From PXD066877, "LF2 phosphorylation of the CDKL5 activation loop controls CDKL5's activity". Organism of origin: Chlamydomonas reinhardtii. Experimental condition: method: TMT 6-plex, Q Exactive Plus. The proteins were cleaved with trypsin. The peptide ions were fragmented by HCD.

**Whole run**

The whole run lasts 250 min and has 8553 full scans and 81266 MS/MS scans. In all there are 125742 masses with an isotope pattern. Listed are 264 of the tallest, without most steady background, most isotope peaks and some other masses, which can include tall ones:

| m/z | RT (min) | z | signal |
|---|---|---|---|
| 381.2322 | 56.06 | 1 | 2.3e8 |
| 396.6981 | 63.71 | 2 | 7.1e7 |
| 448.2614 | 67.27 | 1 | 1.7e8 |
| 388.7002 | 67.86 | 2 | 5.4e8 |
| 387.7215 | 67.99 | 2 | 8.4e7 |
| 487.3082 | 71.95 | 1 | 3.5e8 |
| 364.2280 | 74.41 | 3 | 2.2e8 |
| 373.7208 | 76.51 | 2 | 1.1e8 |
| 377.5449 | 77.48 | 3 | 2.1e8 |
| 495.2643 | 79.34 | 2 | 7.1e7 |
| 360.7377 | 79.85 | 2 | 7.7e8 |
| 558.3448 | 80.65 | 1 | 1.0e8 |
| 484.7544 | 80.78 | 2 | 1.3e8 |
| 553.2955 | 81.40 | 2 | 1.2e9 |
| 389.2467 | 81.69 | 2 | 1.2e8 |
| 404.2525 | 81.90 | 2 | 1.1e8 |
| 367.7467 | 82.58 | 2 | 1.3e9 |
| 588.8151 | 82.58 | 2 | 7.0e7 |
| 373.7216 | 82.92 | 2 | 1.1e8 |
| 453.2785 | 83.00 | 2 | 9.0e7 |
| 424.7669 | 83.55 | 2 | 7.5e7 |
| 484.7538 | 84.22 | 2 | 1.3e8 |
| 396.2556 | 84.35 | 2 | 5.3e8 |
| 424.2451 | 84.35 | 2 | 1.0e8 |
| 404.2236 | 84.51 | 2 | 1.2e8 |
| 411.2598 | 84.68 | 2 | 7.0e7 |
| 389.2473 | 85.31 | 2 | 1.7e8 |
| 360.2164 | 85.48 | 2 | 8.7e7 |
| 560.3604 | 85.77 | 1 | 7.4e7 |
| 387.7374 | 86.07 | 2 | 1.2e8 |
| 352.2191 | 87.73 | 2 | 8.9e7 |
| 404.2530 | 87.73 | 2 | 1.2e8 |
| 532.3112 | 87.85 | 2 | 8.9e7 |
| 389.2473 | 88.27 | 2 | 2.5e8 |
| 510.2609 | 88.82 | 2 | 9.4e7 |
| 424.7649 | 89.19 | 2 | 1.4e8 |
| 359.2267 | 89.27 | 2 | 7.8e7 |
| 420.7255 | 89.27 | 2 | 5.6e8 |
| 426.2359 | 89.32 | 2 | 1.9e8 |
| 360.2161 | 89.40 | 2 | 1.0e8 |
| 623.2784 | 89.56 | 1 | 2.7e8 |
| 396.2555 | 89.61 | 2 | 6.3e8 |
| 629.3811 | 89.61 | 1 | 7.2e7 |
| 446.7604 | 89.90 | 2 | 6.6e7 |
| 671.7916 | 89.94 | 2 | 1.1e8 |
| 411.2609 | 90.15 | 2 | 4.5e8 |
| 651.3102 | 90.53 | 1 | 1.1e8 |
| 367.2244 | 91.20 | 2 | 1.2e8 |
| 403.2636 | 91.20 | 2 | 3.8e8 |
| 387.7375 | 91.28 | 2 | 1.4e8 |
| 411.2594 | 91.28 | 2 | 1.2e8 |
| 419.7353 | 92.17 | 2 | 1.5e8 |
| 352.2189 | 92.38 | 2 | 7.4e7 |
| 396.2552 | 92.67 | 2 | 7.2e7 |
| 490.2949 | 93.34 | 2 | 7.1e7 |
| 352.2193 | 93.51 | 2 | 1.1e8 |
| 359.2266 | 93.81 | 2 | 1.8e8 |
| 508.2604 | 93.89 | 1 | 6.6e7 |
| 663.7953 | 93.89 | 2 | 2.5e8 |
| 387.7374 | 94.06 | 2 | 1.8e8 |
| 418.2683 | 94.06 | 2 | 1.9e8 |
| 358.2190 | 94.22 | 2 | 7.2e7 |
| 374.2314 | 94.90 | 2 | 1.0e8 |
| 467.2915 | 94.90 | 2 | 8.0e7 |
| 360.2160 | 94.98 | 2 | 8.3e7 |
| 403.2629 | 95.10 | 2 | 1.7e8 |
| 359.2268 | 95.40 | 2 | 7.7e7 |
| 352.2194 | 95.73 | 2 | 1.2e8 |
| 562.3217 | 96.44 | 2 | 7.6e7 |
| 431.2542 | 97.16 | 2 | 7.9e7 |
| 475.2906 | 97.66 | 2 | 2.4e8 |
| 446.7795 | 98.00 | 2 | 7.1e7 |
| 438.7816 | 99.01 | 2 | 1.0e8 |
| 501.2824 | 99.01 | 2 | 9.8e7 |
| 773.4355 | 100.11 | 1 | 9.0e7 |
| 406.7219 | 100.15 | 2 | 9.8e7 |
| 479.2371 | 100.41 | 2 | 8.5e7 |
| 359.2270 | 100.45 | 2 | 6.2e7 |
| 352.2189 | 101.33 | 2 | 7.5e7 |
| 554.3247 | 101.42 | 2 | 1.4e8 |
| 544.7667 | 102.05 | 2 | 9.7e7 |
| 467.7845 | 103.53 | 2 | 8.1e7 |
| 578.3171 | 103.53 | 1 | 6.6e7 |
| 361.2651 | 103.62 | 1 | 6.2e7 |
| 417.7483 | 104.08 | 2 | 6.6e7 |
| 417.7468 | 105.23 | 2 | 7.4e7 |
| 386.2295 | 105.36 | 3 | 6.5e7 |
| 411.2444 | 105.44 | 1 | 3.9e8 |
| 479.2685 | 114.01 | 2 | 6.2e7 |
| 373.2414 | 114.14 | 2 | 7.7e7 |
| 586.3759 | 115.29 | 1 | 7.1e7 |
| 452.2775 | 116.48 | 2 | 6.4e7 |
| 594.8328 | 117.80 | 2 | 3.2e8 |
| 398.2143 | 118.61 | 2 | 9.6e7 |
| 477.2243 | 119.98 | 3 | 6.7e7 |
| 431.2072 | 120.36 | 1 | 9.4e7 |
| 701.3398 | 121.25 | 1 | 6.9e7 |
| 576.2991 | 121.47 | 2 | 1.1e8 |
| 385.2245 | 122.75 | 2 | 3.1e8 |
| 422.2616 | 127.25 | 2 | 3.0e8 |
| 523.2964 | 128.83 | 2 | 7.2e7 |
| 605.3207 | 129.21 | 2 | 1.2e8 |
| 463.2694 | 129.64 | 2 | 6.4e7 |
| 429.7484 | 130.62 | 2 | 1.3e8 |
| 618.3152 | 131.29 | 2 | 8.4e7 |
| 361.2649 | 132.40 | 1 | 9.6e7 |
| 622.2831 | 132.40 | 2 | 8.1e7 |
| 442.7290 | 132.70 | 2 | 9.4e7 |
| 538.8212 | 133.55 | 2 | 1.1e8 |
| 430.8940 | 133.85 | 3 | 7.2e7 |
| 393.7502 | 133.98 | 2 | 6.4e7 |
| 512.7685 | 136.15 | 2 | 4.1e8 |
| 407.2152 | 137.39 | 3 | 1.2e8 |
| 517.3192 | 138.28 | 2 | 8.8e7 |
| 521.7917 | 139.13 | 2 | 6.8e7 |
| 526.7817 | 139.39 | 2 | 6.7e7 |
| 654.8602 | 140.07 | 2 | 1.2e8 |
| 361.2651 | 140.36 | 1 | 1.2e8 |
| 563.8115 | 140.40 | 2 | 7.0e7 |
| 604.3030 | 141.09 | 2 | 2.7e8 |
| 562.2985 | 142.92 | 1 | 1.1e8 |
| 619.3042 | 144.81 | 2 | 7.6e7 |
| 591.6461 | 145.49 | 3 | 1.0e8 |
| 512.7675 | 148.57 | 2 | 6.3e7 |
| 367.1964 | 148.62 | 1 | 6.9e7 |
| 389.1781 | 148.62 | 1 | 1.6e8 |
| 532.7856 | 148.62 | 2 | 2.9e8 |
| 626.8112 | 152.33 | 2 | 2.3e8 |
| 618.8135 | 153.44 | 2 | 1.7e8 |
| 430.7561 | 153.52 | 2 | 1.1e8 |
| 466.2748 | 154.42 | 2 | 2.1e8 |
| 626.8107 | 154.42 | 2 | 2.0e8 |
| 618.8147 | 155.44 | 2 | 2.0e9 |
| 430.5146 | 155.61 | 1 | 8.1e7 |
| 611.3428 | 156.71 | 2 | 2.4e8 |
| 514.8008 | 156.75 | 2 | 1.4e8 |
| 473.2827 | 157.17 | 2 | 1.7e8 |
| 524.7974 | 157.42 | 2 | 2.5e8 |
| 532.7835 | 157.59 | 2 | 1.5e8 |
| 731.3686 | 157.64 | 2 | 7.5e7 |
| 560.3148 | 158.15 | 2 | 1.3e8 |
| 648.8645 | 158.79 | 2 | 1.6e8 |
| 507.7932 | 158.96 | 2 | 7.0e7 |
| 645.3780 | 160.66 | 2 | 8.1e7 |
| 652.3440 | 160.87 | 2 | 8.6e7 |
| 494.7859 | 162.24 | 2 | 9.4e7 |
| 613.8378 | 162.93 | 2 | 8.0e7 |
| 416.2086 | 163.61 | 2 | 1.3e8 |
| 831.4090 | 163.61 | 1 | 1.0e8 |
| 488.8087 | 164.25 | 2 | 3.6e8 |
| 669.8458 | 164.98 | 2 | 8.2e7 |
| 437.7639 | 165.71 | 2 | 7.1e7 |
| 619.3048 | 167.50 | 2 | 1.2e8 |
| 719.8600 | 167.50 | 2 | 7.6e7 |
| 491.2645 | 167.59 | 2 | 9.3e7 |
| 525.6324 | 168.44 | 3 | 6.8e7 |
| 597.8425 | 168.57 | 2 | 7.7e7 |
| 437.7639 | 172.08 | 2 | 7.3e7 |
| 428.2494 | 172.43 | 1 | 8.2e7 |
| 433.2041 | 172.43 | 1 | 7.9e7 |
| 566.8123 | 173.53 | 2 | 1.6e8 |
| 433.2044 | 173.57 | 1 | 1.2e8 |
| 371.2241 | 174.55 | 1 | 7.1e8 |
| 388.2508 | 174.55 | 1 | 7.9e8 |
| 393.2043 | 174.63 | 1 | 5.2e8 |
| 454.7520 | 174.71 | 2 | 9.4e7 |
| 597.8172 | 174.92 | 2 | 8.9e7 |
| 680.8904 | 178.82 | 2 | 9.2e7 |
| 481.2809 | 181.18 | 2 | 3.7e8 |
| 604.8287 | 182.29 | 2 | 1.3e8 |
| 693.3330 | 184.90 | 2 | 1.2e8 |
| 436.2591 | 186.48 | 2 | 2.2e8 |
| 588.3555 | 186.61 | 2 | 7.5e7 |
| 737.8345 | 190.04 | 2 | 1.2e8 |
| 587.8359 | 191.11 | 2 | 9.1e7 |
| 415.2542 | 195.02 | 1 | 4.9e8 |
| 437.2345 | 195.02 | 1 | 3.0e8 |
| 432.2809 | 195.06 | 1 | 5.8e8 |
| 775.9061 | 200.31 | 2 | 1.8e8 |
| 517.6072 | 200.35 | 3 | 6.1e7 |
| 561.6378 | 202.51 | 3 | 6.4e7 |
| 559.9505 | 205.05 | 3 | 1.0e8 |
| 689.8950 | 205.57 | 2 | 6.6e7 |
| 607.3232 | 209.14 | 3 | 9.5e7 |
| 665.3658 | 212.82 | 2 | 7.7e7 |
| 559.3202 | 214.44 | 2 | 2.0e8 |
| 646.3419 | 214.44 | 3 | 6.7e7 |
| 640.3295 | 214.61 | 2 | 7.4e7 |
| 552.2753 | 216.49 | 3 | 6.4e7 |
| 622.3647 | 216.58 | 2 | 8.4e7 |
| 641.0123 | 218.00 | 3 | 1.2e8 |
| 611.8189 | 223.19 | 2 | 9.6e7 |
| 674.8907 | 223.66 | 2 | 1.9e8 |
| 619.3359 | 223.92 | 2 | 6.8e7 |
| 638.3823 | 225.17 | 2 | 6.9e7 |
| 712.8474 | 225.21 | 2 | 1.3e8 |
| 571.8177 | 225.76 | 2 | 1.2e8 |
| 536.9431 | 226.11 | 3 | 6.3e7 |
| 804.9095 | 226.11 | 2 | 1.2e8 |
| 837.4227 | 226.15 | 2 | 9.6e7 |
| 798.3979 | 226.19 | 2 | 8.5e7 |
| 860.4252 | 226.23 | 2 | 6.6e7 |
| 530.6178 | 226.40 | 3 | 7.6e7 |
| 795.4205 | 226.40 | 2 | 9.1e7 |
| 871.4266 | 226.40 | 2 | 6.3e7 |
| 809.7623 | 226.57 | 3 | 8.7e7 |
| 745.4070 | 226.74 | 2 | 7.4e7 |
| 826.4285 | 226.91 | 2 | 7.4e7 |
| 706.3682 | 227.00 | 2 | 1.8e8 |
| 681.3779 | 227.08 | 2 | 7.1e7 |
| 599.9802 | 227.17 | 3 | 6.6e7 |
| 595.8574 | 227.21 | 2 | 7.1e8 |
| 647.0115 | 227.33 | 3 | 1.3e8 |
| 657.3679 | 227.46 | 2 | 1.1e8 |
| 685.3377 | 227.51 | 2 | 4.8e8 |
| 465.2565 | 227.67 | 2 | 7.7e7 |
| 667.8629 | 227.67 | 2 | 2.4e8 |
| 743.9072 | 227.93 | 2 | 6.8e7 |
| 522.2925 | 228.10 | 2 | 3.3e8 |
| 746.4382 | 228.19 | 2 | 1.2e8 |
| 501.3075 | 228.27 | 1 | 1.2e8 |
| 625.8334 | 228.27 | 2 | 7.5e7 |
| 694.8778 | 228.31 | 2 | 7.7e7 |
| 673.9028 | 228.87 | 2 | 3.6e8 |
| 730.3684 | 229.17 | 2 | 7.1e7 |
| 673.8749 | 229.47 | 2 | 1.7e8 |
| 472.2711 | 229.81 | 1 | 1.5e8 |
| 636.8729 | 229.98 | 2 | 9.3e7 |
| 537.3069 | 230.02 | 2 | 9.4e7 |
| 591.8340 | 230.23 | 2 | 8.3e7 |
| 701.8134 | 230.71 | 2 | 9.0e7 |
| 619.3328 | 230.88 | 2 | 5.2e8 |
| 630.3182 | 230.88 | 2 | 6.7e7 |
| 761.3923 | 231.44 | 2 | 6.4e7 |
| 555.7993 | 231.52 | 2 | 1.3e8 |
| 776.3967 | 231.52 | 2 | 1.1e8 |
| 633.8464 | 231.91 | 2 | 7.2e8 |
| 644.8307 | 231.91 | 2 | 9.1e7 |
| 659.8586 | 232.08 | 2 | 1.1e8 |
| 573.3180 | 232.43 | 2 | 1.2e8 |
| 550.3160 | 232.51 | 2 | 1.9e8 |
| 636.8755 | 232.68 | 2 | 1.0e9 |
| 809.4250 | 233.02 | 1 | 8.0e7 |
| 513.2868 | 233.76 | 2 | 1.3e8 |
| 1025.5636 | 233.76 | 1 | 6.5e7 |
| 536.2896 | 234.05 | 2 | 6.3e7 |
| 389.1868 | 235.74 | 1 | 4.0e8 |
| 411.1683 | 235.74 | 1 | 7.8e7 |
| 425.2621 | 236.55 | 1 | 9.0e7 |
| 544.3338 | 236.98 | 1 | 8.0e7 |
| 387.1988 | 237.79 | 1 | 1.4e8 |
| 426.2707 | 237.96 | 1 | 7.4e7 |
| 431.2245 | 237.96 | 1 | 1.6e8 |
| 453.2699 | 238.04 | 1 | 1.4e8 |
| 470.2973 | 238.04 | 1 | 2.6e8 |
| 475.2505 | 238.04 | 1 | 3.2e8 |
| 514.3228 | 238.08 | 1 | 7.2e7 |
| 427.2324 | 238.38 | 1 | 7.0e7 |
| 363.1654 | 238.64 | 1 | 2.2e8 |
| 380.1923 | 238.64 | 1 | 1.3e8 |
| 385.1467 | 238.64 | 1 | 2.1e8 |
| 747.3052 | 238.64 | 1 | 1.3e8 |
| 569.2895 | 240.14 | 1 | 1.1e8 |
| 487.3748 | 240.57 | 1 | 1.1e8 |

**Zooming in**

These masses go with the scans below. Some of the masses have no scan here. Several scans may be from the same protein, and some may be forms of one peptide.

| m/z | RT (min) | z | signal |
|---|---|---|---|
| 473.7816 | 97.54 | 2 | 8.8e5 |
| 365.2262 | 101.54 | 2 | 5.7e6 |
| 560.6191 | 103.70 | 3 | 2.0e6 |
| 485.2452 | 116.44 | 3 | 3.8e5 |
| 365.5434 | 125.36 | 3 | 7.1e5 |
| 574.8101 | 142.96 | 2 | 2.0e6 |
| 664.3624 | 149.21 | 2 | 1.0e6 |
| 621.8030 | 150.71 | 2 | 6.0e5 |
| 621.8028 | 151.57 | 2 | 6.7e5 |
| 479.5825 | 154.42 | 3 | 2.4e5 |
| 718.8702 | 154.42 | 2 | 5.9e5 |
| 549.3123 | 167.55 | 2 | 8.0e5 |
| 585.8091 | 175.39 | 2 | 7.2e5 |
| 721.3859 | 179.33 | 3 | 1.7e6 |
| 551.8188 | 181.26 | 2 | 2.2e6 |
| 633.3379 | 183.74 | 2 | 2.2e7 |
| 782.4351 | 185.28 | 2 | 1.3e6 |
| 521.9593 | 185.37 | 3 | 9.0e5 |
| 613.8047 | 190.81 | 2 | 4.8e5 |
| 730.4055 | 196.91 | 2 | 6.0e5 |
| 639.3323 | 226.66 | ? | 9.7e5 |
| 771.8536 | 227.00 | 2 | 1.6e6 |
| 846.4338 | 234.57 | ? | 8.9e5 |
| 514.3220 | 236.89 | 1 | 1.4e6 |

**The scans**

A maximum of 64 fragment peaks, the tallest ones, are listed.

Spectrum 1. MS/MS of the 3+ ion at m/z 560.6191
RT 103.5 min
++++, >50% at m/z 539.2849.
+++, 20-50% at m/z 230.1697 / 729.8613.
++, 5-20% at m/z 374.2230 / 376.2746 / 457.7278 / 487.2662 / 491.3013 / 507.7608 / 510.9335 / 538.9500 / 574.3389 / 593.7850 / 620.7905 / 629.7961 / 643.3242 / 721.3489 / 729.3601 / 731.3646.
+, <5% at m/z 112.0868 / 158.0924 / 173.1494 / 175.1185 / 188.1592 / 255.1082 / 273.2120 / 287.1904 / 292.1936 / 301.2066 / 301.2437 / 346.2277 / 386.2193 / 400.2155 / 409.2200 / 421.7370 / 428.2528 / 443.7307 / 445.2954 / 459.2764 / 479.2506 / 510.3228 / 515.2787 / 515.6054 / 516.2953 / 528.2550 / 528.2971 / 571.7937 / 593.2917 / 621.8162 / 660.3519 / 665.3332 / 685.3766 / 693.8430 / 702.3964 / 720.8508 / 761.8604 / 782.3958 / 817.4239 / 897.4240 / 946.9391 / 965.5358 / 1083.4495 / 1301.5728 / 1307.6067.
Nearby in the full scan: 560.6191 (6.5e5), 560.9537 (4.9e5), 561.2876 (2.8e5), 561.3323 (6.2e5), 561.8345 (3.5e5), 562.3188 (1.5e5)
Fragment assignments:
* 376.27 = y1
* 491.30 = y2
* 287.19 = b1
* 374.22 = b2
* 528.30 = b4
* 643.32 = b5
* 400.22 = b6^2
* 457.73 = b7^2
* 574.34 = y3-CH4SO
* 702.40 = y4-CH4SO
* 817.42 = y5-CH4SO
* 782.40 = b6-NH3
* 897.42 = b7-NH3
* 346.23 = a2
* 539.28 = precursor-CH4SO^3
* 112.09 = imm. R-NH3
* 230.17 = intact tag
Peptide candidates: {"[+229.1629]-GSPGDRDQM[+15.9949]DK[+229.1629]": "99%"}

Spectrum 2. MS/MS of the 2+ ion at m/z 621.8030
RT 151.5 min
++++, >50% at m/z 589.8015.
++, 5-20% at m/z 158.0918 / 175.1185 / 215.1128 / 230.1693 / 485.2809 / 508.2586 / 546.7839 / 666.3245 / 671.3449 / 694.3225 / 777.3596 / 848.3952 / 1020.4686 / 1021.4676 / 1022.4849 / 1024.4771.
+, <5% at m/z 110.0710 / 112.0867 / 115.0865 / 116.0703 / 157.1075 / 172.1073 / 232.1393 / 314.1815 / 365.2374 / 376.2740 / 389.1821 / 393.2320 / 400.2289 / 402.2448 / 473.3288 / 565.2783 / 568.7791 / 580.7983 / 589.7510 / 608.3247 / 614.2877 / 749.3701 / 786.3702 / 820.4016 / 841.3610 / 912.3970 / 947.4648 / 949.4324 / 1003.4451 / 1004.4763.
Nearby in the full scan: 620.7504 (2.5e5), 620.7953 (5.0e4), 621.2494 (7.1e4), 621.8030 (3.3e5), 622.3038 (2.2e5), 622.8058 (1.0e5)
Fragment assignments:
* 175.12 = y1
* 232.14 = y2
* 402.24 = y4
* 393.23 = b1
* 508.26 = b2
* 565.28 = b3
* 694.32 = b4
* 841.36 = b5
* 912.40 = b6
* 157.11 = y1-H2O
* 158.09 = y1-NH3
* 215.11 = y2-NH3
* 314.18 = y3-NH3
* 485.28 = y5-CH4SO
* 671.34 = y7-CH4SO
* 786.37 = y8-CH4SO
* 777.36 = b5-CH4SO
* 848.40 = b6-CH4SO
* 947.46 = b7-CH4SO
* 365.24 = a1
* 666.32 = a4
* 589.80 = precursor-CH4SO^2
* 112.09 = imm. R-NH3
* 230.17 = intact tag
Peptide candidates: {"[+229.1629]-YDGEM[+15.9949]AVGR": "99%"}

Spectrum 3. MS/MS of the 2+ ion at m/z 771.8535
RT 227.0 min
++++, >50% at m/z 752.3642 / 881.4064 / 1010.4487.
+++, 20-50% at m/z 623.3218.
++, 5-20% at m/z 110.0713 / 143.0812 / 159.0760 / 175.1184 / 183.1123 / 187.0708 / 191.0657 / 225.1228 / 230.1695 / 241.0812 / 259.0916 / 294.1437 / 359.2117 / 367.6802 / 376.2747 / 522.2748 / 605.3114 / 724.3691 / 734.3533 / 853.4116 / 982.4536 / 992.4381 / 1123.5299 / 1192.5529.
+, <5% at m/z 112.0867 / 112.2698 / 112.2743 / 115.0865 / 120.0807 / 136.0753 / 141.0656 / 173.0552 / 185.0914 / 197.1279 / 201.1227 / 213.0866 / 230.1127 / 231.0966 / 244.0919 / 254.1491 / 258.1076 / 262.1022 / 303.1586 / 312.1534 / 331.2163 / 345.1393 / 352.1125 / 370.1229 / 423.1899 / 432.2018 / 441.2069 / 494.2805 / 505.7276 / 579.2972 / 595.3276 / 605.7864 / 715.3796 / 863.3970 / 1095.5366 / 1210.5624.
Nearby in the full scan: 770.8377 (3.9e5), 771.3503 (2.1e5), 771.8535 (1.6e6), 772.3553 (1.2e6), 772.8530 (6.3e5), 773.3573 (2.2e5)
Fragment assignments:
* 191.07 = y2
* 262.10 = y3
* 359.21 = b1
* 522.27 = b2
* 623.32 = b3
* 752.36 = b4
* 881.41 = b5
* 1010.45 = b6
* 1123.53 = b7
* 1210.56 = b8
* 173.06 = y2-H2O
* 244.09 = y3-H2O
* 605.31 = b3-H2O
* 734.35 = b4-H2O
* 863.40 = b5-H2O
* 992.44 = b6-H2O
* 1192.55 = b8-H2O
* 331.22 = a1
* 494.28 = a2
* 595.33 = a3
* 724.37 = a4
* 853.41 = a5
* 982.45 = a6
* 1095.54 = a7
* 115.09 = int(AA-CO)
* 141.07 = int(SA-H2O)
* 143.08 = int(AA)
* 159.08 = int(SA)
* 183.11 = int(LS-H2O)
* 187.07 = int(AD)
* 201.12 = int(LS)
* 213.09 = int(TE-H2O)
* 230.11 = int(SAA)
* 231.10 = int(TE)
* 241.08 = int(EE-H2O)
* 258.11 = int(AAD)
* 259.09 = int(EE)
* 345.14 = int(SAAD)
* 136.08 = imm. Y
* 230.17 = intact tag
Peptide candidates: {"[+229.1629]-EYTEEELSAADG": "99%"}

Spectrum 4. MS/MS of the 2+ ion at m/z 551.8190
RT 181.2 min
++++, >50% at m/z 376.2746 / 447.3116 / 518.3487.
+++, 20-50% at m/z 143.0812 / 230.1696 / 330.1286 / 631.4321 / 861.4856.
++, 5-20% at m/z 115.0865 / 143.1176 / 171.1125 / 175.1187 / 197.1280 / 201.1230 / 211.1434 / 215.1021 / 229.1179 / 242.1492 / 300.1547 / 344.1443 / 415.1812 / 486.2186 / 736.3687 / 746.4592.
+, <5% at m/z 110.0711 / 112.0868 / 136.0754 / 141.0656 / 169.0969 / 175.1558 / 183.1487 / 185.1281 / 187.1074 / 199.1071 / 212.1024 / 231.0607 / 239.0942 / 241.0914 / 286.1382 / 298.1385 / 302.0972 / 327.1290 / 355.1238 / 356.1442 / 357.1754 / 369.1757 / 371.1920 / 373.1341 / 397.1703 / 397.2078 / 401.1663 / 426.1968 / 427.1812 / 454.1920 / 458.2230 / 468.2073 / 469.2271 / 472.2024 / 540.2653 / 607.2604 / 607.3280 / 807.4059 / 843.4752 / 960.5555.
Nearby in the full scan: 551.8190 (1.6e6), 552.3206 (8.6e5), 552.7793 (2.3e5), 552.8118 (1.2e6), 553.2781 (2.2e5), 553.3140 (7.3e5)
Fragment assignments: -
Peptide candidates: no peptide assigned

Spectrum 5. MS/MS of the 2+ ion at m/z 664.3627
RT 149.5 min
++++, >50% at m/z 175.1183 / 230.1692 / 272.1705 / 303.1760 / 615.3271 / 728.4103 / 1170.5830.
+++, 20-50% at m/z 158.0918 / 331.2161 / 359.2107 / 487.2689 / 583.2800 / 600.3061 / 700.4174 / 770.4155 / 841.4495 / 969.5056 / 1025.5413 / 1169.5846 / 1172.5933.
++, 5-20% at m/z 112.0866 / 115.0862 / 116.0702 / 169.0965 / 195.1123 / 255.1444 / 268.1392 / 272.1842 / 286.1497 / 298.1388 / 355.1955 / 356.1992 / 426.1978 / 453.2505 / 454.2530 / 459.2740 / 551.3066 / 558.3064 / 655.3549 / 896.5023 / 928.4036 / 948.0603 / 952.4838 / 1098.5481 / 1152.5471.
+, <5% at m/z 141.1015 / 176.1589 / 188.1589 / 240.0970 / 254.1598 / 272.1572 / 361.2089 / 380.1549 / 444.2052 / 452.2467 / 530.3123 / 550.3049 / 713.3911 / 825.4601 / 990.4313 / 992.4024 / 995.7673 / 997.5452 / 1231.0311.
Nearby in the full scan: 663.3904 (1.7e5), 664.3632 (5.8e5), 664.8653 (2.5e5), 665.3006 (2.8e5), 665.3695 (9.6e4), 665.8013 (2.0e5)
Fragment assignments:
* 175.12 = y1
* 303.18 = y2
* 600.31 = y5
* 713.39 = y6
* 770.42 = y7
* 841.45 = y8
* 969.51 = y9
* 359.21 = b1
* 487.27 = b2
* 558.31 = b3
* 615.33 = b4
* 728.41 = b5
* 825.46 = b6
* 896.50 = b7
* 1025.54 = b8
* 158.09 = y1-NH3
* 286.15 = y2-NH3
* 583.28 = y5-NH3
* 952.48 = y9-NH3
* 331.22 = a1
* 459.27 = a2
* 530.31 = a3
* 700.42 = a5
* 997.55 = a8
* 655.35 = precursor-H2O^2
* 141.10 = int(PA-CO)
* 169.10 = int(PA)
* 298.14 = int(PAE)
* 426.20 = int(PAEQ)
* 112.09 = imm. R-NH3
* 230.17 = intact tag
Peptide candidates: {"[+229.1629]-EQAGLPAEQR": "99%"}

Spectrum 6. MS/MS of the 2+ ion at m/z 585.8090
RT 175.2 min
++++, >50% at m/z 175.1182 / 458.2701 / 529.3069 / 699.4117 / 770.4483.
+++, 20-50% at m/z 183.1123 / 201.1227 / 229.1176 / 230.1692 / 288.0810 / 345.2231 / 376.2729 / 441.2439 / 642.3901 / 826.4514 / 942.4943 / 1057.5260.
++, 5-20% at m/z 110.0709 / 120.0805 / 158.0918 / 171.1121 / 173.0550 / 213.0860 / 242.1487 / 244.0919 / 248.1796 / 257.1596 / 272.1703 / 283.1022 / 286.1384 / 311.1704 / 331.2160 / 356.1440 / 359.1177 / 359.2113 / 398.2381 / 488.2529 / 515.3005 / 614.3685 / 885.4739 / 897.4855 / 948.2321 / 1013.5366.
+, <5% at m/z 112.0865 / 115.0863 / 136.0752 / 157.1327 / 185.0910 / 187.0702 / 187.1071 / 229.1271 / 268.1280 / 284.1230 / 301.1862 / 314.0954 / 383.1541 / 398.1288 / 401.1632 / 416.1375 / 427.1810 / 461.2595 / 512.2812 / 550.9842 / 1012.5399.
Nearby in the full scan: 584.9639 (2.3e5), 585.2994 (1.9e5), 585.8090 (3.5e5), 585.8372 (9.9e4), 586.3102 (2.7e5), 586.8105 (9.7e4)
Fragment assignments: -
Peptide candidates: unidentified

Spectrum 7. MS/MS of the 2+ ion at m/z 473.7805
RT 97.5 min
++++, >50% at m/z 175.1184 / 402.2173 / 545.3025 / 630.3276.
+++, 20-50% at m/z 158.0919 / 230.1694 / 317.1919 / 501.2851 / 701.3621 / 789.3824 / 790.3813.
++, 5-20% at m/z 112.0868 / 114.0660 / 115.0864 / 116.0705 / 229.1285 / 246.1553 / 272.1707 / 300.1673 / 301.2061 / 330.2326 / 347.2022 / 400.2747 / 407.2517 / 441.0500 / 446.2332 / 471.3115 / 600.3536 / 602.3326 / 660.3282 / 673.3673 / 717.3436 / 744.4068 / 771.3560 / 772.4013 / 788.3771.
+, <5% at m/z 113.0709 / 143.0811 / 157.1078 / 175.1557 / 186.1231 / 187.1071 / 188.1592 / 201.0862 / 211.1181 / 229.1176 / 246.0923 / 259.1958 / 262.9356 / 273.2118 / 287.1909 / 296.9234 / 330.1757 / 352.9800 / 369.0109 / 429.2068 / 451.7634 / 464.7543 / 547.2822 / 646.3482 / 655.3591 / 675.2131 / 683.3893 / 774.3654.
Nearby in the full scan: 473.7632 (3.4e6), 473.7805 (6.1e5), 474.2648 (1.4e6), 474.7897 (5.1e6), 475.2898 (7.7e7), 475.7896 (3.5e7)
Fragment assignments:
* 175.12 = y1
* 246.16 = y2
* 347.20 = y3
* 547.28 = y5
* 646.35 = y6
* 301.21 = b1
* 400.27 = b2
* 471.31 = b3
* 600.35 = b4
* 157.11 = y1-H2O
* 158.09 = y1-NH3
* 229.13 = y2-NH3
* 330.18 = y3-NH3
* 683.39 = b5-H2O
* 273.21 = a1
* 112.09 = imm. R-NH3
* 230.17 = intact tag
Peptide candidates: {"[+229.1629]-AVAETAR": "85%", "another sequence or form": "15%"}
Likely co-fragmented peptide: [+229.1629]-GDVEAAR/2 at m/z 473.76, with y3 317.19, b2 402.22, y4 446.23, b3 501.29, y5 545.30, b4 630.33, y6 660.33, b5 701.36, b6 772.40

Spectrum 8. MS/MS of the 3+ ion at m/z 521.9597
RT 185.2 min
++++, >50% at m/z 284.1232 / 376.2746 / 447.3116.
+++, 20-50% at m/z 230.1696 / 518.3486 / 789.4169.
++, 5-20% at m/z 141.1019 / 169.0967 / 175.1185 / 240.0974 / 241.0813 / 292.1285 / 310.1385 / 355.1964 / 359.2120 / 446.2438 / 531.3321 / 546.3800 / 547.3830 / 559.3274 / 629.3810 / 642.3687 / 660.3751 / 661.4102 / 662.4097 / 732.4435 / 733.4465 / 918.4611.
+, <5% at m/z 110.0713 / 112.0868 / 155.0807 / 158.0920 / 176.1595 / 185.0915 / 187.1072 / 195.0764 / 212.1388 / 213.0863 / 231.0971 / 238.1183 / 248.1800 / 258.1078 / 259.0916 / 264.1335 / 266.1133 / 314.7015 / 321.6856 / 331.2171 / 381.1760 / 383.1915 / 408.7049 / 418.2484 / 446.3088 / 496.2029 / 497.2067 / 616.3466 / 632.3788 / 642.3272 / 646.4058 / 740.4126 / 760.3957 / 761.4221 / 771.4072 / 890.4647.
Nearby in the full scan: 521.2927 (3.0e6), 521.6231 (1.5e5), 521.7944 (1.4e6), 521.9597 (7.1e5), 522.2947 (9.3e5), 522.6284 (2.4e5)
Fragment assignments:
* 376.27 = y1
* 447.31 = y2
* 518.35 = y3
* 646.41 = y4
* 359.21 = b1
* 446.24 = b2
* 559.33 = b3
* 660.38 = b4
* 789.42 = b5
* 918.46 = b6
* 629.38 = y4-NH3
* 642.37 = b4-H2O
* 771.41 = b5-H2O
* 331.22 = a1
* 418.25 = a2
* 531.33 = a3
* 632.38 = a4
* 761.42 = a5
* 890.46 = a6
* 213.09 = int(TE-H2O)
* 231.10 = int(TE)
* 240.10 = int(EQ-H2O)
* 241.08 = int(EE-H2O)
* 258.11 = int(EQ)
* 259.09 = int(EE)
* 230.17 = intact tag
Peptide candidates: {"[+229.1629]-ESLTEEQAAK[+229.1629]": "99%"}

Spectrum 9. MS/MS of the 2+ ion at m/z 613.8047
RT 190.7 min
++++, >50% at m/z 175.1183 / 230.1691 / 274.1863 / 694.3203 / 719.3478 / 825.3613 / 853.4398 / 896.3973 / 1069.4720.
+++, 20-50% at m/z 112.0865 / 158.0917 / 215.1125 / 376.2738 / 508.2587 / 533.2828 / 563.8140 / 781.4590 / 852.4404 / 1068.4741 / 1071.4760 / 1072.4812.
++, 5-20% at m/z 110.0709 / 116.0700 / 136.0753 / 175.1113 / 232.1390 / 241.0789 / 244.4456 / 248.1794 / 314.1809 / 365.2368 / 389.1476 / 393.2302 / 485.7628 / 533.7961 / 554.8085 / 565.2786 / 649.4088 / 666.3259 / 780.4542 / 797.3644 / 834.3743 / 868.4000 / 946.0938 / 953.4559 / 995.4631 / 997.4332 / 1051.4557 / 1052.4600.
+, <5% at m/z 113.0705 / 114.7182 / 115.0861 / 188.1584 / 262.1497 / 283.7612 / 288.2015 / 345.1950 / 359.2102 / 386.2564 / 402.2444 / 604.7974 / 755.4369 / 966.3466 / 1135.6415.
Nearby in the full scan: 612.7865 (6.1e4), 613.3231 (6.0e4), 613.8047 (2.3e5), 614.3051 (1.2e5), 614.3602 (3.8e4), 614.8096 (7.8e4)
Compared with scan 2, this peptide measures about 16.00 Da lighter. Recurring here: scan 2's b1, b2, b3, b4, y1, y2 and y4. Moved by the same mass: that scan's b5 to 825.36, b6 to 896.40.
Fragment assignments:
* 175.12 = y1
* 232.14 = y2
* 402.24 = y4
* 533.28 = y5
* 719.35 = y7
* 834.37 = y8
* 393.23 = b1
* 508.26 = b2
* 565.28 = b3
* 694.32 = b4
* 825.36 = b5
* 896.40 = b6
* 995.46 = b7
* 158.09 = y1-NH3
* 215.11 = y2-NH3
* 314.18 = y3-NH3
* 365.24 = a1
* 666.33 = a4
* 797.36 = a5
* 868.40 = a6
* 604.80 = precursor-H2O^2
* 389.15 = int(GEMA)
* 112.09 = imm. R-NH3
* 136.08 = imm. Y
* 230.17 = intact tag
Peptide candidates: {"[+229.1629]-YDGEMAVGR": "99%"}

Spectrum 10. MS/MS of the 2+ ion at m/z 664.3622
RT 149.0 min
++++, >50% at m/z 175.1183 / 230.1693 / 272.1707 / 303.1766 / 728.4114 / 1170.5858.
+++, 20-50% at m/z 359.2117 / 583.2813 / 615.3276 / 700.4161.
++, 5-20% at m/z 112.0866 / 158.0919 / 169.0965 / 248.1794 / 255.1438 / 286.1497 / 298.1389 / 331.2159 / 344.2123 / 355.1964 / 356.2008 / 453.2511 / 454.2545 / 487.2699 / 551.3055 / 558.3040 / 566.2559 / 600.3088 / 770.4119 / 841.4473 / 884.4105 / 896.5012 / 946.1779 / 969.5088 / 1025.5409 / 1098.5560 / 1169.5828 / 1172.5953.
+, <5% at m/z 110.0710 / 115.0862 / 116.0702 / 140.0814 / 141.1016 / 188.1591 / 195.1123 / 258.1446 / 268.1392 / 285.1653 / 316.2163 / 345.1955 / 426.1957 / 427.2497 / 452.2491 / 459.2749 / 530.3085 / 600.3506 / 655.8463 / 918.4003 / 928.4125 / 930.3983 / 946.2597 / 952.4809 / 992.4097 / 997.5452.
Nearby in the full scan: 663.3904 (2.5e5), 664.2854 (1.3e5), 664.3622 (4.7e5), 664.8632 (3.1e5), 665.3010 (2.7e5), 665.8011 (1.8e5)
Same precursor as scan 5. Recurring here: that scan's b7, b8, y1, y2, y5, y7, y8 and y9.
Fragment assignments:
* 175.12 = y1
* 303.18 = y2
* 600.31 = y5
* 770.41 = y7
* 841.45 = y8
* 969.51 = y9
* 359.21 = b1
* 487.27 = b2
* 558.30 = b3
* 615.33 = b4
* 728.41 = b5
* 896.50 = b7
* 1025.54 = b8
* 158.09 = y1-NH3
* 285.17 = y2-H2O
* 286.15 = y2-NH3
* 583.28 = y5-NH3
* 952.48 = y9-NH3
* 331.22 = a1
* 459.27 = a2
* 530.31 = a3
* 700.42 = a5
* 997.55 = a8
* 655.85 = precursor-NH3^2
* 141.10 = int(PA-CO)
* 169.10 = int(PA)
* 298.14 = int(PAE)
* 426.20 = int(PAEQ)
* 112.09 = imm. R-NH3
* 230.17 = intact tag
Peptide candidates: {"[+229.1629]-EQAGLPAEQR": "99%"}

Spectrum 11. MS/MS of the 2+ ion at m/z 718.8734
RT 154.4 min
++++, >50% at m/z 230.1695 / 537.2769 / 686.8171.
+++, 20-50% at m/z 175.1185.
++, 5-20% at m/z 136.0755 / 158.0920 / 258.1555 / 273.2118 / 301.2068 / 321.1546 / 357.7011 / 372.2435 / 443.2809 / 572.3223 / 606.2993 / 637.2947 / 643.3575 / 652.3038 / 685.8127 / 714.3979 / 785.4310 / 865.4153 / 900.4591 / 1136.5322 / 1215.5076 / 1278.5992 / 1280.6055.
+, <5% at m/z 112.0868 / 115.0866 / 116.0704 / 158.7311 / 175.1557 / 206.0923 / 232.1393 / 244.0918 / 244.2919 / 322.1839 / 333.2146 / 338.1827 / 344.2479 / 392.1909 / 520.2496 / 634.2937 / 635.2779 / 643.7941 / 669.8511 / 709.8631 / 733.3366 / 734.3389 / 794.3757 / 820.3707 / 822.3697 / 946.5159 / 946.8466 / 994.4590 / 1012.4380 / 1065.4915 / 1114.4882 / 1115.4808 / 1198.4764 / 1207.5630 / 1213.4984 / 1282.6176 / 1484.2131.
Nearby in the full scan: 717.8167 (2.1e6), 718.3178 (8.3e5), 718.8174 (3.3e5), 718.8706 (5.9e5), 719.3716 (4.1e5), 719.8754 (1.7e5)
Fragment assignments:
* 175.12 = y1
* 338.18 = y2
* 537.28 = y5
* 652.30 = y6
* 794.38 = y8
* 865.42 = y9
* 994.46 = y10
* 1065.49 = y11
* 1136.53 = y12
* 301.21 = b1
* 372.24 = b2
* 443.28 = b3
* 572.32 = b4
* 643.36 = b5
* 714.40 = b6
* 785.43 = b7
* 900.46 = b8
* 158.09 = y1-NH3
* 321.15 = y2-NH3
* 392.19 = y3-NH3
* 520.25 = y5-NH3
* 635.28 = y6-NH3
* 273.21 = a1
* 344.25 = a2
* 709.86 = precursor-H2O^2
* 244.09 = int(AN[+0.9840]G)
* 112.09 = imm. R-NH3
* 136.08 = imm. Y
* 230.17 = intact tag
Peptide candidates: {"[+229.1629]-AAAEAAAN[+0.9840]GAAYR": "99%"}

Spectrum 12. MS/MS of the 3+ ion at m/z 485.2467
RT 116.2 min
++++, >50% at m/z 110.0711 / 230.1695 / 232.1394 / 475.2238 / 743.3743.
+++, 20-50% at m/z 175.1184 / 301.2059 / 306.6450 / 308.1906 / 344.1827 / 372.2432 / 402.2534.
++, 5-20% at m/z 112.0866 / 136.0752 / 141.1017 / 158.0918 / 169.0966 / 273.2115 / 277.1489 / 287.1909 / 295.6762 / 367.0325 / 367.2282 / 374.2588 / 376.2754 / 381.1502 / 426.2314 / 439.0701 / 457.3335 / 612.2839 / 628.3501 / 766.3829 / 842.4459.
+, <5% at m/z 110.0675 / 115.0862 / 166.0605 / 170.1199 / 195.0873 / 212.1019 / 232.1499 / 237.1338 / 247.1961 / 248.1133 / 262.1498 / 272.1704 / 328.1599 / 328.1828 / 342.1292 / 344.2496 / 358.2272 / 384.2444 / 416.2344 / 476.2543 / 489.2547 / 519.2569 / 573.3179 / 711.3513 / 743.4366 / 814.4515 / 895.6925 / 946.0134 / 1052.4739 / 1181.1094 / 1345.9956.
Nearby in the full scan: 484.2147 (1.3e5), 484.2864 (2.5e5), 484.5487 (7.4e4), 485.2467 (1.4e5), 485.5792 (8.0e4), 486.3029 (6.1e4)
Fragment assignments:
* 175.12 = y1
* 232.14 = y2
* 475.22 = y5
* 612.28 = y6
* 306.65 = y6^2
* 711.35 = y7
* 1052.47 = y10
* 301.21 = b1
* 402.25 = b2
* 628.35 = b4
* 743.37 = b5
* 842.45 = b6
* 158.09 = y1-NH3
* 384.24 = b2-H2O
* 273.21 = a1
* 374.26 = a2
* 814.45 = a6
* 195.09 = int(HG)
* 237.13 = int(VH)
* 342.13 = int(PED)
* 381.15 = int(HGAD)
* 110.07 = imm. H
* 112.09 = imm. R-NH3
* 230.17 = intact tag
Peptide candidates: {"[+229.1629]-ATPEDVHGADGR": "95%"}

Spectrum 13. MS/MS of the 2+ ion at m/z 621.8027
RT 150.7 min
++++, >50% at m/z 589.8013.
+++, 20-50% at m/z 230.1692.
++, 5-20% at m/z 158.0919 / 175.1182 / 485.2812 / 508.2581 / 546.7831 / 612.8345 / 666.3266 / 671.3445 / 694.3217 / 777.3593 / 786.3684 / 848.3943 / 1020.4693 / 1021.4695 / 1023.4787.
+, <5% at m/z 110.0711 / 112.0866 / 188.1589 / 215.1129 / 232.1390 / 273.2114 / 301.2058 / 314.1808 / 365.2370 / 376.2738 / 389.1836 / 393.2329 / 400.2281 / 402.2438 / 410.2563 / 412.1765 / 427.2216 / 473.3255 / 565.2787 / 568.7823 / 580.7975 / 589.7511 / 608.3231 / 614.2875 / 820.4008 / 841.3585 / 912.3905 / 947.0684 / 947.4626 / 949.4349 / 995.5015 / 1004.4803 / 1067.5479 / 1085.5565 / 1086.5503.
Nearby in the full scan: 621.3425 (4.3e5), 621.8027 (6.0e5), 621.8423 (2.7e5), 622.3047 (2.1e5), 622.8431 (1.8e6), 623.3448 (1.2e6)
The same precursor as scan 2. Recurring here: scan 2's b2, b3, b4, b5, b6, y1, y2 and y4.
Fragment assignments:
* 175.12 = y1
* 232.14 = y2
* 402.24 = y4
* 393.23 = b1
* 508.26 = b2
* 565.28 = b3
* 694.32 = b4
* 841.36 = b5
* 912.39 = b6
* 158.09 = y1-NH3
* 215.11 = y2-NH3
* 314.18 = y3-NH3
* 485.28 = y5-CH4SO
* 671.34 = y7-CH4SO
* 786.37 = y8-CH4SO
* 777.36 = b5-CH4SO
* 848.39 = b6-CH4SO
* 947.46 = b7-CH4SO
* 1004.48 = b8-CH4SO
* 365.24 = a1
* 666.33 = a4
* 589.80 = precursor-CH4SO^2
* 112.09 = imm. R-NH3
* 230.17 = intact tag
Peptide candidates: {"[+229.1629]-YDGEM[+15.9949]AVGR": "99%"}

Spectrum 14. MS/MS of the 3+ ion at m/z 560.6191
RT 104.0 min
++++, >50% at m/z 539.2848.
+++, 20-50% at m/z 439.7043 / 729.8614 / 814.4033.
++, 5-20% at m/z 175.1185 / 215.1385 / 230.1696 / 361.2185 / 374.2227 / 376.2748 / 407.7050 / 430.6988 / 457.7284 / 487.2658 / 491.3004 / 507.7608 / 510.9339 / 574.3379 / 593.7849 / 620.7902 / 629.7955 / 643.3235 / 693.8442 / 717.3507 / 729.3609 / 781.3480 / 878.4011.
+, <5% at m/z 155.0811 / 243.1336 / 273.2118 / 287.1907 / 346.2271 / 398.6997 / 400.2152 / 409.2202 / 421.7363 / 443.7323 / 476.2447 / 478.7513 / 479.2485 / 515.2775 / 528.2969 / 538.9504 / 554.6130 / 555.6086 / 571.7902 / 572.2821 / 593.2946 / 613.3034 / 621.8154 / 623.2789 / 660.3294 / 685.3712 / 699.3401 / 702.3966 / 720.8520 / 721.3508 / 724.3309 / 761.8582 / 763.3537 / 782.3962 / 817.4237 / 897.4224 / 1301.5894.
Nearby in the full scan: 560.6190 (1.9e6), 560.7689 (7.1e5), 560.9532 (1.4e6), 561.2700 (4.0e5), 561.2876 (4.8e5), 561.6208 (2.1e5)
The same precursor as scan 1. Shared peaks include that scan's b1, b2, b4, b5, b6^2, b7^2, y1 and y2.
Fragment assignments:
* 376.27 = y1
* 491.30 = y2
* 287.19 = b1
* 374.22 = b2
* 528.30 = b4
* 643.32 = b5
* 400.22 = b6^2
* 457.73 = b7^2
* 574.34 = y3-CH4SO
* 702.40 = y4-CH4SO
* 817.42 = y5-CH4SO
* 782.40 = b6-NH3
* 897.42 = b7-NH3
* 346.23 = a2
* 539.28 = precursor-CH4SO^3
* 554.61 = precursor-H2O^3
* 230.17 = intact tag
Peptide candidates: {"[+229.1629]-GSPGDRDQM[+15.9949]DK[+229.1629]": "90%"}

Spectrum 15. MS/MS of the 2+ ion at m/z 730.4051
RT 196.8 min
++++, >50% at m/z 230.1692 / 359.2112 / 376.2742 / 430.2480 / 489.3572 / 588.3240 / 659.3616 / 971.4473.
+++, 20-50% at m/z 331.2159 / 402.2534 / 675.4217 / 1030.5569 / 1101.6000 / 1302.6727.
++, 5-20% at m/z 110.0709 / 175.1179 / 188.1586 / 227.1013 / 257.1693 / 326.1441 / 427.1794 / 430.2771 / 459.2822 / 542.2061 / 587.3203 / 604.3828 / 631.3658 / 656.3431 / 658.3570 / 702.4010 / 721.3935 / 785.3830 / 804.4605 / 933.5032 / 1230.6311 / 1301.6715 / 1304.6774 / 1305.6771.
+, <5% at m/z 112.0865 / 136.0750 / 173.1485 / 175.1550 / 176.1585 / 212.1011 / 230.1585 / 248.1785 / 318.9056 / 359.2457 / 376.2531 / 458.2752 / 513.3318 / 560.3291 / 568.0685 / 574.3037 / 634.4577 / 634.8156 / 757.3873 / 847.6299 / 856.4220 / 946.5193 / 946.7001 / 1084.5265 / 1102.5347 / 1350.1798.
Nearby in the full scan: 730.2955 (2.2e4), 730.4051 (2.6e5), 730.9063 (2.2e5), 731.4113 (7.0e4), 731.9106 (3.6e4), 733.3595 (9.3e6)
Fragment assignments:
* 376.27 = y1
* 489.36 = y2
* 604.38 = y3
* 675.42 = y4
* 804.46 = y5
* 933.50 = y6
* 1030.56 = y7
* 1101.60 = y8
* 359.21 = b1
* 430.25 = b2
* 656.34 = b4
* 785.38 = b5
* 856.42 = b6
* 971.45 = b7
* 1084.53 = b8
* 359.25 = y1-NH3
* 331.22 = a1
* 402.25 = a2
* 757.39 = a5
* 721.39 = precursor-H2O^2
* 227.10 = int(PE)
* 427.18 = int(APEE)
* 542.21 = int(PEEAD)
* 230.17 = intact tag
Peptide candidates: {"[+229.1629]-EAPEEADIK[+229.1629]": "99%"}

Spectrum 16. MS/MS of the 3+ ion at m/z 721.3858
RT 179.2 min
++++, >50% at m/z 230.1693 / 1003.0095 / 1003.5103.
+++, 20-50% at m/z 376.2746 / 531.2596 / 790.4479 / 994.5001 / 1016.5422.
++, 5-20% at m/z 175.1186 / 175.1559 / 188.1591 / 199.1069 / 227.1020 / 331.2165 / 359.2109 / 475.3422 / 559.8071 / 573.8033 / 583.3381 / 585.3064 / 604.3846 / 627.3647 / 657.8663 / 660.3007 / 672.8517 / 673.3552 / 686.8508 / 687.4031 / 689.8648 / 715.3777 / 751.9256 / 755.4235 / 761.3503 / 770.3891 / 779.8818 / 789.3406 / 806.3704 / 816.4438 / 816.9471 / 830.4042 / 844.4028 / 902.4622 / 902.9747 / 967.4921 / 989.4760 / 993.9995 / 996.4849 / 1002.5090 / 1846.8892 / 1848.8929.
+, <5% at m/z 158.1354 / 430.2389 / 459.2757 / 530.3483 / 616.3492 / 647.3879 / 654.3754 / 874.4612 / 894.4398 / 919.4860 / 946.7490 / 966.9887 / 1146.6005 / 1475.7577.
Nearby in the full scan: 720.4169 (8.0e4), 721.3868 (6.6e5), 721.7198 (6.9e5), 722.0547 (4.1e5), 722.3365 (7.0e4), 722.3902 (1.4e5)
Fragment assignments:
* 376.27 = y1
* 475.34 = y2
* 604.38 = y3
* 790.45 = y5
* 919.49 = y6
* 1016.54 = y7
* 687.40 = y8^2
* 751.93 = y9^2
* 816.44 = y10^2
* 902.46 = y12^2
* 359.21 = b1
* 531.26 = b3
* 660.30 = b4
* 789.34 = b5
* 1146.60 = b6
* 573.80 = b6^2
* 686.85 = b8^2
* 779.88 = b10^2
* 844.40 = b11^2
* 331.22 = a1
* 761.35 = a5
* 616.35 = int(EEK[+229.1629])
* 230.17 = intact tag
* 816.95 = y10^2+i
Peptide candidates: {"[+229.1629]-EGDEEK[+229.1629]PEGEEVK[+229.1629]": "99%"}

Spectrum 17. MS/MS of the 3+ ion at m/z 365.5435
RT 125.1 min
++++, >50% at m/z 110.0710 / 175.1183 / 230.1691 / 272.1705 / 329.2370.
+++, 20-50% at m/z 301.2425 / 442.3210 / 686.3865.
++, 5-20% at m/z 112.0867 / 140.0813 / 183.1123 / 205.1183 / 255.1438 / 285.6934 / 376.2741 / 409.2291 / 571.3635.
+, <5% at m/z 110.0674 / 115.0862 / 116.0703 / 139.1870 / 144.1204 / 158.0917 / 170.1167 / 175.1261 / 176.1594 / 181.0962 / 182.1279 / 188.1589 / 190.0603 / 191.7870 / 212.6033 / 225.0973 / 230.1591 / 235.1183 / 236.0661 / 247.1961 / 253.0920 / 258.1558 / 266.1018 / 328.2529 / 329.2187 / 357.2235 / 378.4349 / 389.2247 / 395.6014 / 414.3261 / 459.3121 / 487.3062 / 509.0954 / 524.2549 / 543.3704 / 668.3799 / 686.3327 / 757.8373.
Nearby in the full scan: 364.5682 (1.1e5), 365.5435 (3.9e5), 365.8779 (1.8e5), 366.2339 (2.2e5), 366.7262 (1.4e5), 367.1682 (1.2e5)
Fragment assignments:
* 175.12 = y1
* 272.17 = y2
* 409.23 = y3
* 205.12 = y3^2
* 524.25 = y4
* 329.24 = b1
* 442.32 = b2
* 571.36 = b3
* 686.39 = b4
* 158.09 = y1-NH3
* 255.14 = y2-NH3
* 668.38 = b4-H2O
* 301.24 = a1
* 414.33 = a2
* 543.37 = a3
* 225.10 = int(DH-CO)
* 235.12 = int(HP)
* 253.09 = int(DH)
* 110.07 = imm. H
* 112.09 = imm. R-NH3
* 230.17 = intact tag
Peptide candidates: {"[+229.1629]-VLEDHPR": "90%"}

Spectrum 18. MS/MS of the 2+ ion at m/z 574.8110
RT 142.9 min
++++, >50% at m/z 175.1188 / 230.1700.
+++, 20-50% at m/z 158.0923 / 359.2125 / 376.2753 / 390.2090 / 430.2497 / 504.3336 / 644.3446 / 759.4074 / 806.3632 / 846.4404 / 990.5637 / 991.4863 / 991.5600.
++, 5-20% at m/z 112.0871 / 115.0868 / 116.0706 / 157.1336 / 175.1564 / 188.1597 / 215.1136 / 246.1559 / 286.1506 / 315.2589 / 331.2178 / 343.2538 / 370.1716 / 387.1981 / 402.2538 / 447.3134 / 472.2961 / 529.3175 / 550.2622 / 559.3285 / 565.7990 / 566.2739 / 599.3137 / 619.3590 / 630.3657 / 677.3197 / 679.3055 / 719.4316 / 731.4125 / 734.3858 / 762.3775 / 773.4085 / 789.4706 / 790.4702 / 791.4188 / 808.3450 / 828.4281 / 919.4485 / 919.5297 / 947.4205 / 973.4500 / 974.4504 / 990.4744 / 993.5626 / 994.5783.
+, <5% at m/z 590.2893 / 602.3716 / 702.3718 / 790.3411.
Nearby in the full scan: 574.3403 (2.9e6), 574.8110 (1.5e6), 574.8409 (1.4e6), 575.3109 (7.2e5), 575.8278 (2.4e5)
Fragment assignments:
* 175.12 = y1
* 390.21 = y4
* 590.29 = y6
* 677.32 = y7
* 806.36 = y8
* 343.25 = b1
* 472.30 = b2
* 559.33 = b3
* 630.37 = b4
* 759.41 = b5
* 846.44 = b6
* 158.09 = y1-NH3
* 215.11 = y2-NH3
* 286.15 = y3-NH3
* 828.43 = b6-H2O
* 315.26 = a1
* 602.37 = a4
* 731.41 = a5
* 565.80 = precursor-H2O^2
* 112.09 = imm. R-NH3
* 230.17 = intact tag
Peptide candidates: {"[+229.1629]-IESAESAGR": "99%"}

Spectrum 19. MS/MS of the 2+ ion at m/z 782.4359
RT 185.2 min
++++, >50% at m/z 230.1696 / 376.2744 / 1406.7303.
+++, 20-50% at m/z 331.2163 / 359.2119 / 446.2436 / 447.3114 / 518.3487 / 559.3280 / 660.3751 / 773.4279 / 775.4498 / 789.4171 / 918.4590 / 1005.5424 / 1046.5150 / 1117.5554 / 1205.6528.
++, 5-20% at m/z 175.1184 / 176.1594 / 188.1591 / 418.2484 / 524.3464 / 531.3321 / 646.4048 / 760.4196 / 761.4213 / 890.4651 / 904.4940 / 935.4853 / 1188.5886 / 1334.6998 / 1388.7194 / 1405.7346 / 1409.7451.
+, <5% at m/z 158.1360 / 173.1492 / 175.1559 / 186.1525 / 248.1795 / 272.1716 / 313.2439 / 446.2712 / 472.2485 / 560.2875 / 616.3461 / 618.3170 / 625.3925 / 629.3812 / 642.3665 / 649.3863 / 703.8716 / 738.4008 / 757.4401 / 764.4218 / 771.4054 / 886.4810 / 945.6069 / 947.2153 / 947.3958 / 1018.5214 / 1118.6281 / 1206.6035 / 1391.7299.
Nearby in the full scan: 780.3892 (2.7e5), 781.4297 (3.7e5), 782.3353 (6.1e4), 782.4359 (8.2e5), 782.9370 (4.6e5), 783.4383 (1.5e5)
The same neutral mass as scan 8, at another charge and at about the same time. The peaks in common include scan 8's b3, b4, b5, b6, y1, y2, y3 and y4.
Fragment assignments:
* 376.27 = y1
* 447.31 = y2
* 518.35 = y3
* 646.40 = y4
* 775.45 = y5
* 904.49 = y6
* 1005.54 = y7
* 1118.63 = y8
* 1205.65 = y9
* 359.21 = b1
* 446.24 = b2
* 559.33 = b3
* 660.38 = b4
* 789.42 = b5
* 918.46 = b6
* 1046.52 = b7
* 1117.56 = b8
* 1188.59 = b9
* 629.38 = y4-NH3
* 757.44 = y5-H2O
* 886.48 = y6-H2O
* 642.37 = b4-H2O
* 771.41 = b5-H2O
* 331.22 = a1
* 418.25 = a2
* 531.33 = a3
* 761.42 = a5
* 890.47 = a6
* 1018.52 = a7
* 773.43 = precursor-H2O^2
* 230.17 = intact tag
Peptide candidates: {"[+229.1629]-ESLTEEQAAK[+229.1629]": "99%"}

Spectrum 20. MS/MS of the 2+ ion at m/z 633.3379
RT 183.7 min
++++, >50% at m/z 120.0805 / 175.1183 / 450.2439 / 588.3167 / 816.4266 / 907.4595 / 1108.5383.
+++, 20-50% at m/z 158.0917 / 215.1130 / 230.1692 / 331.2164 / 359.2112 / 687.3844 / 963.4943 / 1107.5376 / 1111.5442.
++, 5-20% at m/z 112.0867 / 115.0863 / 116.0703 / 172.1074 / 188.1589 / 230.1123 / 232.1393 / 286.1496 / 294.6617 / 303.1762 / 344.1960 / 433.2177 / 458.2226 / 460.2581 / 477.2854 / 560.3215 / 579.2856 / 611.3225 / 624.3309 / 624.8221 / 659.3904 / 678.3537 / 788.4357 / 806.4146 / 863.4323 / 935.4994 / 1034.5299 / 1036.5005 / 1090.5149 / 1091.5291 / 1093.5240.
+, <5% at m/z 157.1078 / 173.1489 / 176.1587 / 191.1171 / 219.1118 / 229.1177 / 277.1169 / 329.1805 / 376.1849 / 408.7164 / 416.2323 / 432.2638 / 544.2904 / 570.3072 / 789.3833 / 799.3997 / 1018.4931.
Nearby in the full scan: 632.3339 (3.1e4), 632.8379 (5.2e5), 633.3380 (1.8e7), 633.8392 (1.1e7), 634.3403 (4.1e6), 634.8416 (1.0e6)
Fragment assignments:
* 175.12 = y1
* 232.14 = y2
* 303.18 = y3
* 450.24 = y4
* 579.29 = y5
* 678.35 = y6
* 806.41 = y7
* 907.46 = y8
* 359.21 = b1
* 460.26 = b2
* 588.32 = b3
* 687.38 = b4
* 816.43 = b5
* 963.49 = b6
* 1034.53 = b7
* 157.11 = y1-H2O
* 158.09 = y1-NH3
* 215.11 = y2-NH3
* 286.15 = y3-NH3
* 433.22 = y4-NH3
* 789.38 = y7-NH3
* 570.31 = b3-H2O
* 799.40 = b5-NH3
* 331.22 = a1
* 432.26 = a2
* 560.32 = a3
* 659.39 = a4
* 788.44 = a5
* 935.50 = a6
* 624.33 = precursor-H2O^2
* 624.82 = precursor-NH3^2
* 191.12 = int(FA-CO)
* 219.11 = int(FA)
* 229.12 = int(VE)
* 230.11 = int(TQ)
* 277.12 = int(EF)
* 329.18 = int(TQV)
* 376.18 = int(VEF)
* 458.22 = int(TQVE)
* 112.09 = imm. R-NH3
* 120.08 = imm. F
* 230.17 = intact tag
Peptide candidates: {"[+229.1629]-ETQVEFAGR": "99%"}

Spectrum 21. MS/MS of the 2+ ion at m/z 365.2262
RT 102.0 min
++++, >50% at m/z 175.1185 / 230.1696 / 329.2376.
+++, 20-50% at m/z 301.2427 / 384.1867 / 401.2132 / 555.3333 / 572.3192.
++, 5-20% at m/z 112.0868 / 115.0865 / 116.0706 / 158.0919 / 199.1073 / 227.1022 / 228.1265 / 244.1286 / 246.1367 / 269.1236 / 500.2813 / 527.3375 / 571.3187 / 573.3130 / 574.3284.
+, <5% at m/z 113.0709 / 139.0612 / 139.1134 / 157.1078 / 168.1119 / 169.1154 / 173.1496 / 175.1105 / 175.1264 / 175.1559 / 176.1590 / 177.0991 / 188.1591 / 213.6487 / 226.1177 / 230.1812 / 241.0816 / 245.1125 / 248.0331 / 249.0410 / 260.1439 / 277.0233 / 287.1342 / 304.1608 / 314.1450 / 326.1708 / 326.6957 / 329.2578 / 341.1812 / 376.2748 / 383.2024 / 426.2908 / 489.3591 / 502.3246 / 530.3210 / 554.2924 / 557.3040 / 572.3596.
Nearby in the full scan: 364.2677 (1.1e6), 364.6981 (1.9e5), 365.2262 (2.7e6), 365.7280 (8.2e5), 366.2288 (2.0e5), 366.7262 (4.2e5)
Fragment assignments: -
Peptide candidates: unassigned

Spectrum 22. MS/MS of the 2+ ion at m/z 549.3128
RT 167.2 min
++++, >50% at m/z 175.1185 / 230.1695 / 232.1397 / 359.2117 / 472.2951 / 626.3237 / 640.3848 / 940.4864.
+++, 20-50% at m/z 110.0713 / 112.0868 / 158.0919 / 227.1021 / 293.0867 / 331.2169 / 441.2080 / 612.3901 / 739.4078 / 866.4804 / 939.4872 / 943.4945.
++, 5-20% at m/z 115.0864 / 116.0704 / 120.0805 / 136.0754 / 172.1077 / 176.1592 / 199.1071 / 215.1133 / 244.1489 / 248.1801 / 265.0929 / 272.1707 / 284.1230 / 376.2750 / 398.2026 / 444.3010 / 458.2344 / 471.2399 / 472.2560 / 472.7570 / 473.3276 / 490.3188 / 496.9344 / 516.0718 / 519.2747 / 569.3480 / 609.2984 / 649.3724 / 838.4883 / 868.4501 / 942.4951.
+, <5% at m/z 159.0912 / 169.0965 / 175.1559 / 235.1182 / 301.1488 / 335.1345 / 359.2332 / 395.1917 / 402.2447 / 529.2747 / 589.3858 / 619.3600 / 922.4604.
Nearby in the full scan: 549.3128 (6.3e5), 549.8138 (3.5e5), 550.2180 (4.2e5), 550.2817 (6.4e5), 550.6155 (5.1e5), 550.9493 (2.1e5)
Fragment assignments:
* 175.12 = y1
* 232.14 = y2
* 458.23 = y4
* 529.27 = y5
* 626.32 = y6
* 739.41 = y7
* 359.21 = b1
* 472.30 = b2
* 569.35 = b3
* 640.38 = b4
* 866.48 = b6
* 158.09 = y1-NH3
* 215.11 = y2-NH3
* 441.21 = y4-NH3
* 609.30 = y6-NH3
* 331.22 = a1
* 444.30 = a2
* 612.39 = a4
* 838.49 = a6
* 169.10 = int(PA)
* 199.11 = int(PE-CO)
* 227.10 = int(PE)
* 284.12 = int(PEG)
* 395.19 = int(PAPE)
* 112.09 = imm. R-NH3
* 230.17 = intact tag
Peptide candidates: {"[+229.1629]-ELPAPEGR": "99%"}

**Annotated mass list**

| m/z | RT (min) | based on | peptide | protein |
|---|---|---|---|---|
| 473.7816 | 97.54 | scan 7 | [+229.1629]-AVAETAR | Uncharacterized protein (A0A2K3E7I9) |
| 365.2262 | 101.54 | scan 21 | unknown | - |
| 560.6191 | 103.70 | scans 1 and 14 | [+229.1629]-GSPGDRDQM[+15.9949]DK[+229.1629] | Microtubule-associated protein EB1 (Q84TR5) |
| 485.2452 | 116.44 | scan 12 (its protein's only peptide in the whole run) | [+229.1629]-ATPEDVHGADGR | Uncharacterized protein (A0A2K3DAZ0) (rests on one peptide) |
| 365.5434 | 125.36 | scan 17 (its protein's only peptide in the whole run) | [+229.1629]-VLEDHPR | Importin N-terminal domain-containing protein (A0A2K3D415) (rests on one peptide) |
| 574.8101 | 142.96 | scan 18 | [+229.1629]-IESAESAGR | Hyaluronan/mRNA-binding protein domain-containing protein (A8J087) |
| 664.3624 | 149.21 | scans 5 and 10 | [+229.1629]-EQAGLPAEQR | Uncharacterized protein (A0A2K3DNX1) |
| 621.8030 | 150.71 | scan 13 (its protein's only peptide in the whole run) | [+229.1629]-YDGEM[+15.9949]AVGR | mitogen-activated protein kinase kinase (A8HYY7) (rests on one peptide) |
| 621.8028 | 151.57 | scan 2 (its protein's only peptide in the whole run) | [+229.1629]-YDGEM[+15.9949]AVGR | mitogen-activated protein kinase kinase (A8HYY7) (rests on one peptide) |
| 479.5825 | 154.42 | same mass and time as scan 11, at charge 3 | [+229.1629]-AAAEAAAN[+0.9840]GAAYR | Uncharacterized protein (A0A2K3E7I9) |
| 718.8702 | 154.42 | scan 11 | [+229.1629]-AAAEAAAN[+0.9840]GAAYR | Uncharacterized protein (A0A2K3E7I9) |
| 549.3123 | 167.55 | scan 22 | [+229.1629]-ELPAPEGR | MYND-type domain-containing protein (A0A2K3CSB4) |
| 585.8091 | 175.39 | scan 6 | unknown | - |
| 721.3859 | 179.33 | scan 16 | [+229.1629]-EGDEEK[+229.1629]PEGEEVK[+229.1629] | Hyaluronan/mRNA-binding protein domain-containing protein (A8J087) |
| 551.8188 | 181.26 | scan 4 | unknown | - |
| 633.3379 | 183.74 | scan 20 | [+229.1629]-ETQVEFAGR | Microtubule-associated protein EB1 (Q84TR5) |
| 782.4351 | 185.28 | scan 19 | [+229.1629]-ESLTEEQAAK[+229.1629] | Uncharacterized protein (A0A2K3DNX1) |
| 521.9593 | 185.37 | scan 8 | [+229.1629]-ESLTEEQAAK[+229.1629] | Uncharacterized protein (A0A2K3DNX1) |
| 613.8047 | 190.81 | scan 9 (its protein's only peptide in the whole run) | [+229.1629]-YDGEMAVGR | mitogen-activated protein kinase kinase (A8HYY7) (rests on one peptide) |
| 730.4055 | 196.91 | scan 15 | [+229.1629]-EAPEEADIK[+229.1629] | MYND-type domain-containing protein (A0A2K3CSB4) |
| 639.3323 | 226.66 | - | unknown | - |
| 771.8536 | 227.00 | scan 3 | [+229.1629]-EYTEEELSAADG | Microtubule-associated protein EB1 (Q84TR5) |
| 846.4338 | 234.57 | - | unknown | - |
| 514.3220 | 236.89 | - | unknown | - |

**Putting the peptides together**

- Scans 1, 3, 14 and 20: 3 peptides of Microtubule-associated protein EB1 (CHLRE_17g741200v5, Q84TR5). These scans cover residues 185-195 and 260-280 of its 280 residues.
- Scans 5, 8, 10 and 19: 2 peptides of Uncharacterized protein (CHLRE_06g278125v5, A0A2K3DNX1). These scans cover residues 624-633 and 1206-1215 of its 1238 residues.
- Scans 7 and 11: 2 peptides of Uncharacterized protein (CHLRE_01g041500v5, A0A2K3E7I9). These scans cover residues 520-526 and 691-703 of its 1509 residues.
- Scans 15 and 22: 2 peptides of MYND-type domain-containing protein (CHLRE_16g694202v5, A0A2K3CSB4). These scans cover residues 144-160 of its 241 residues.
- Scans 16 and 18: 2 peptides of Hyaluronan/mRNA-binding protein domain-containing protein (CHLRE_09g393358v5, A8J087). These scans cover residues 156-168 and 279-287 of its 361 residues.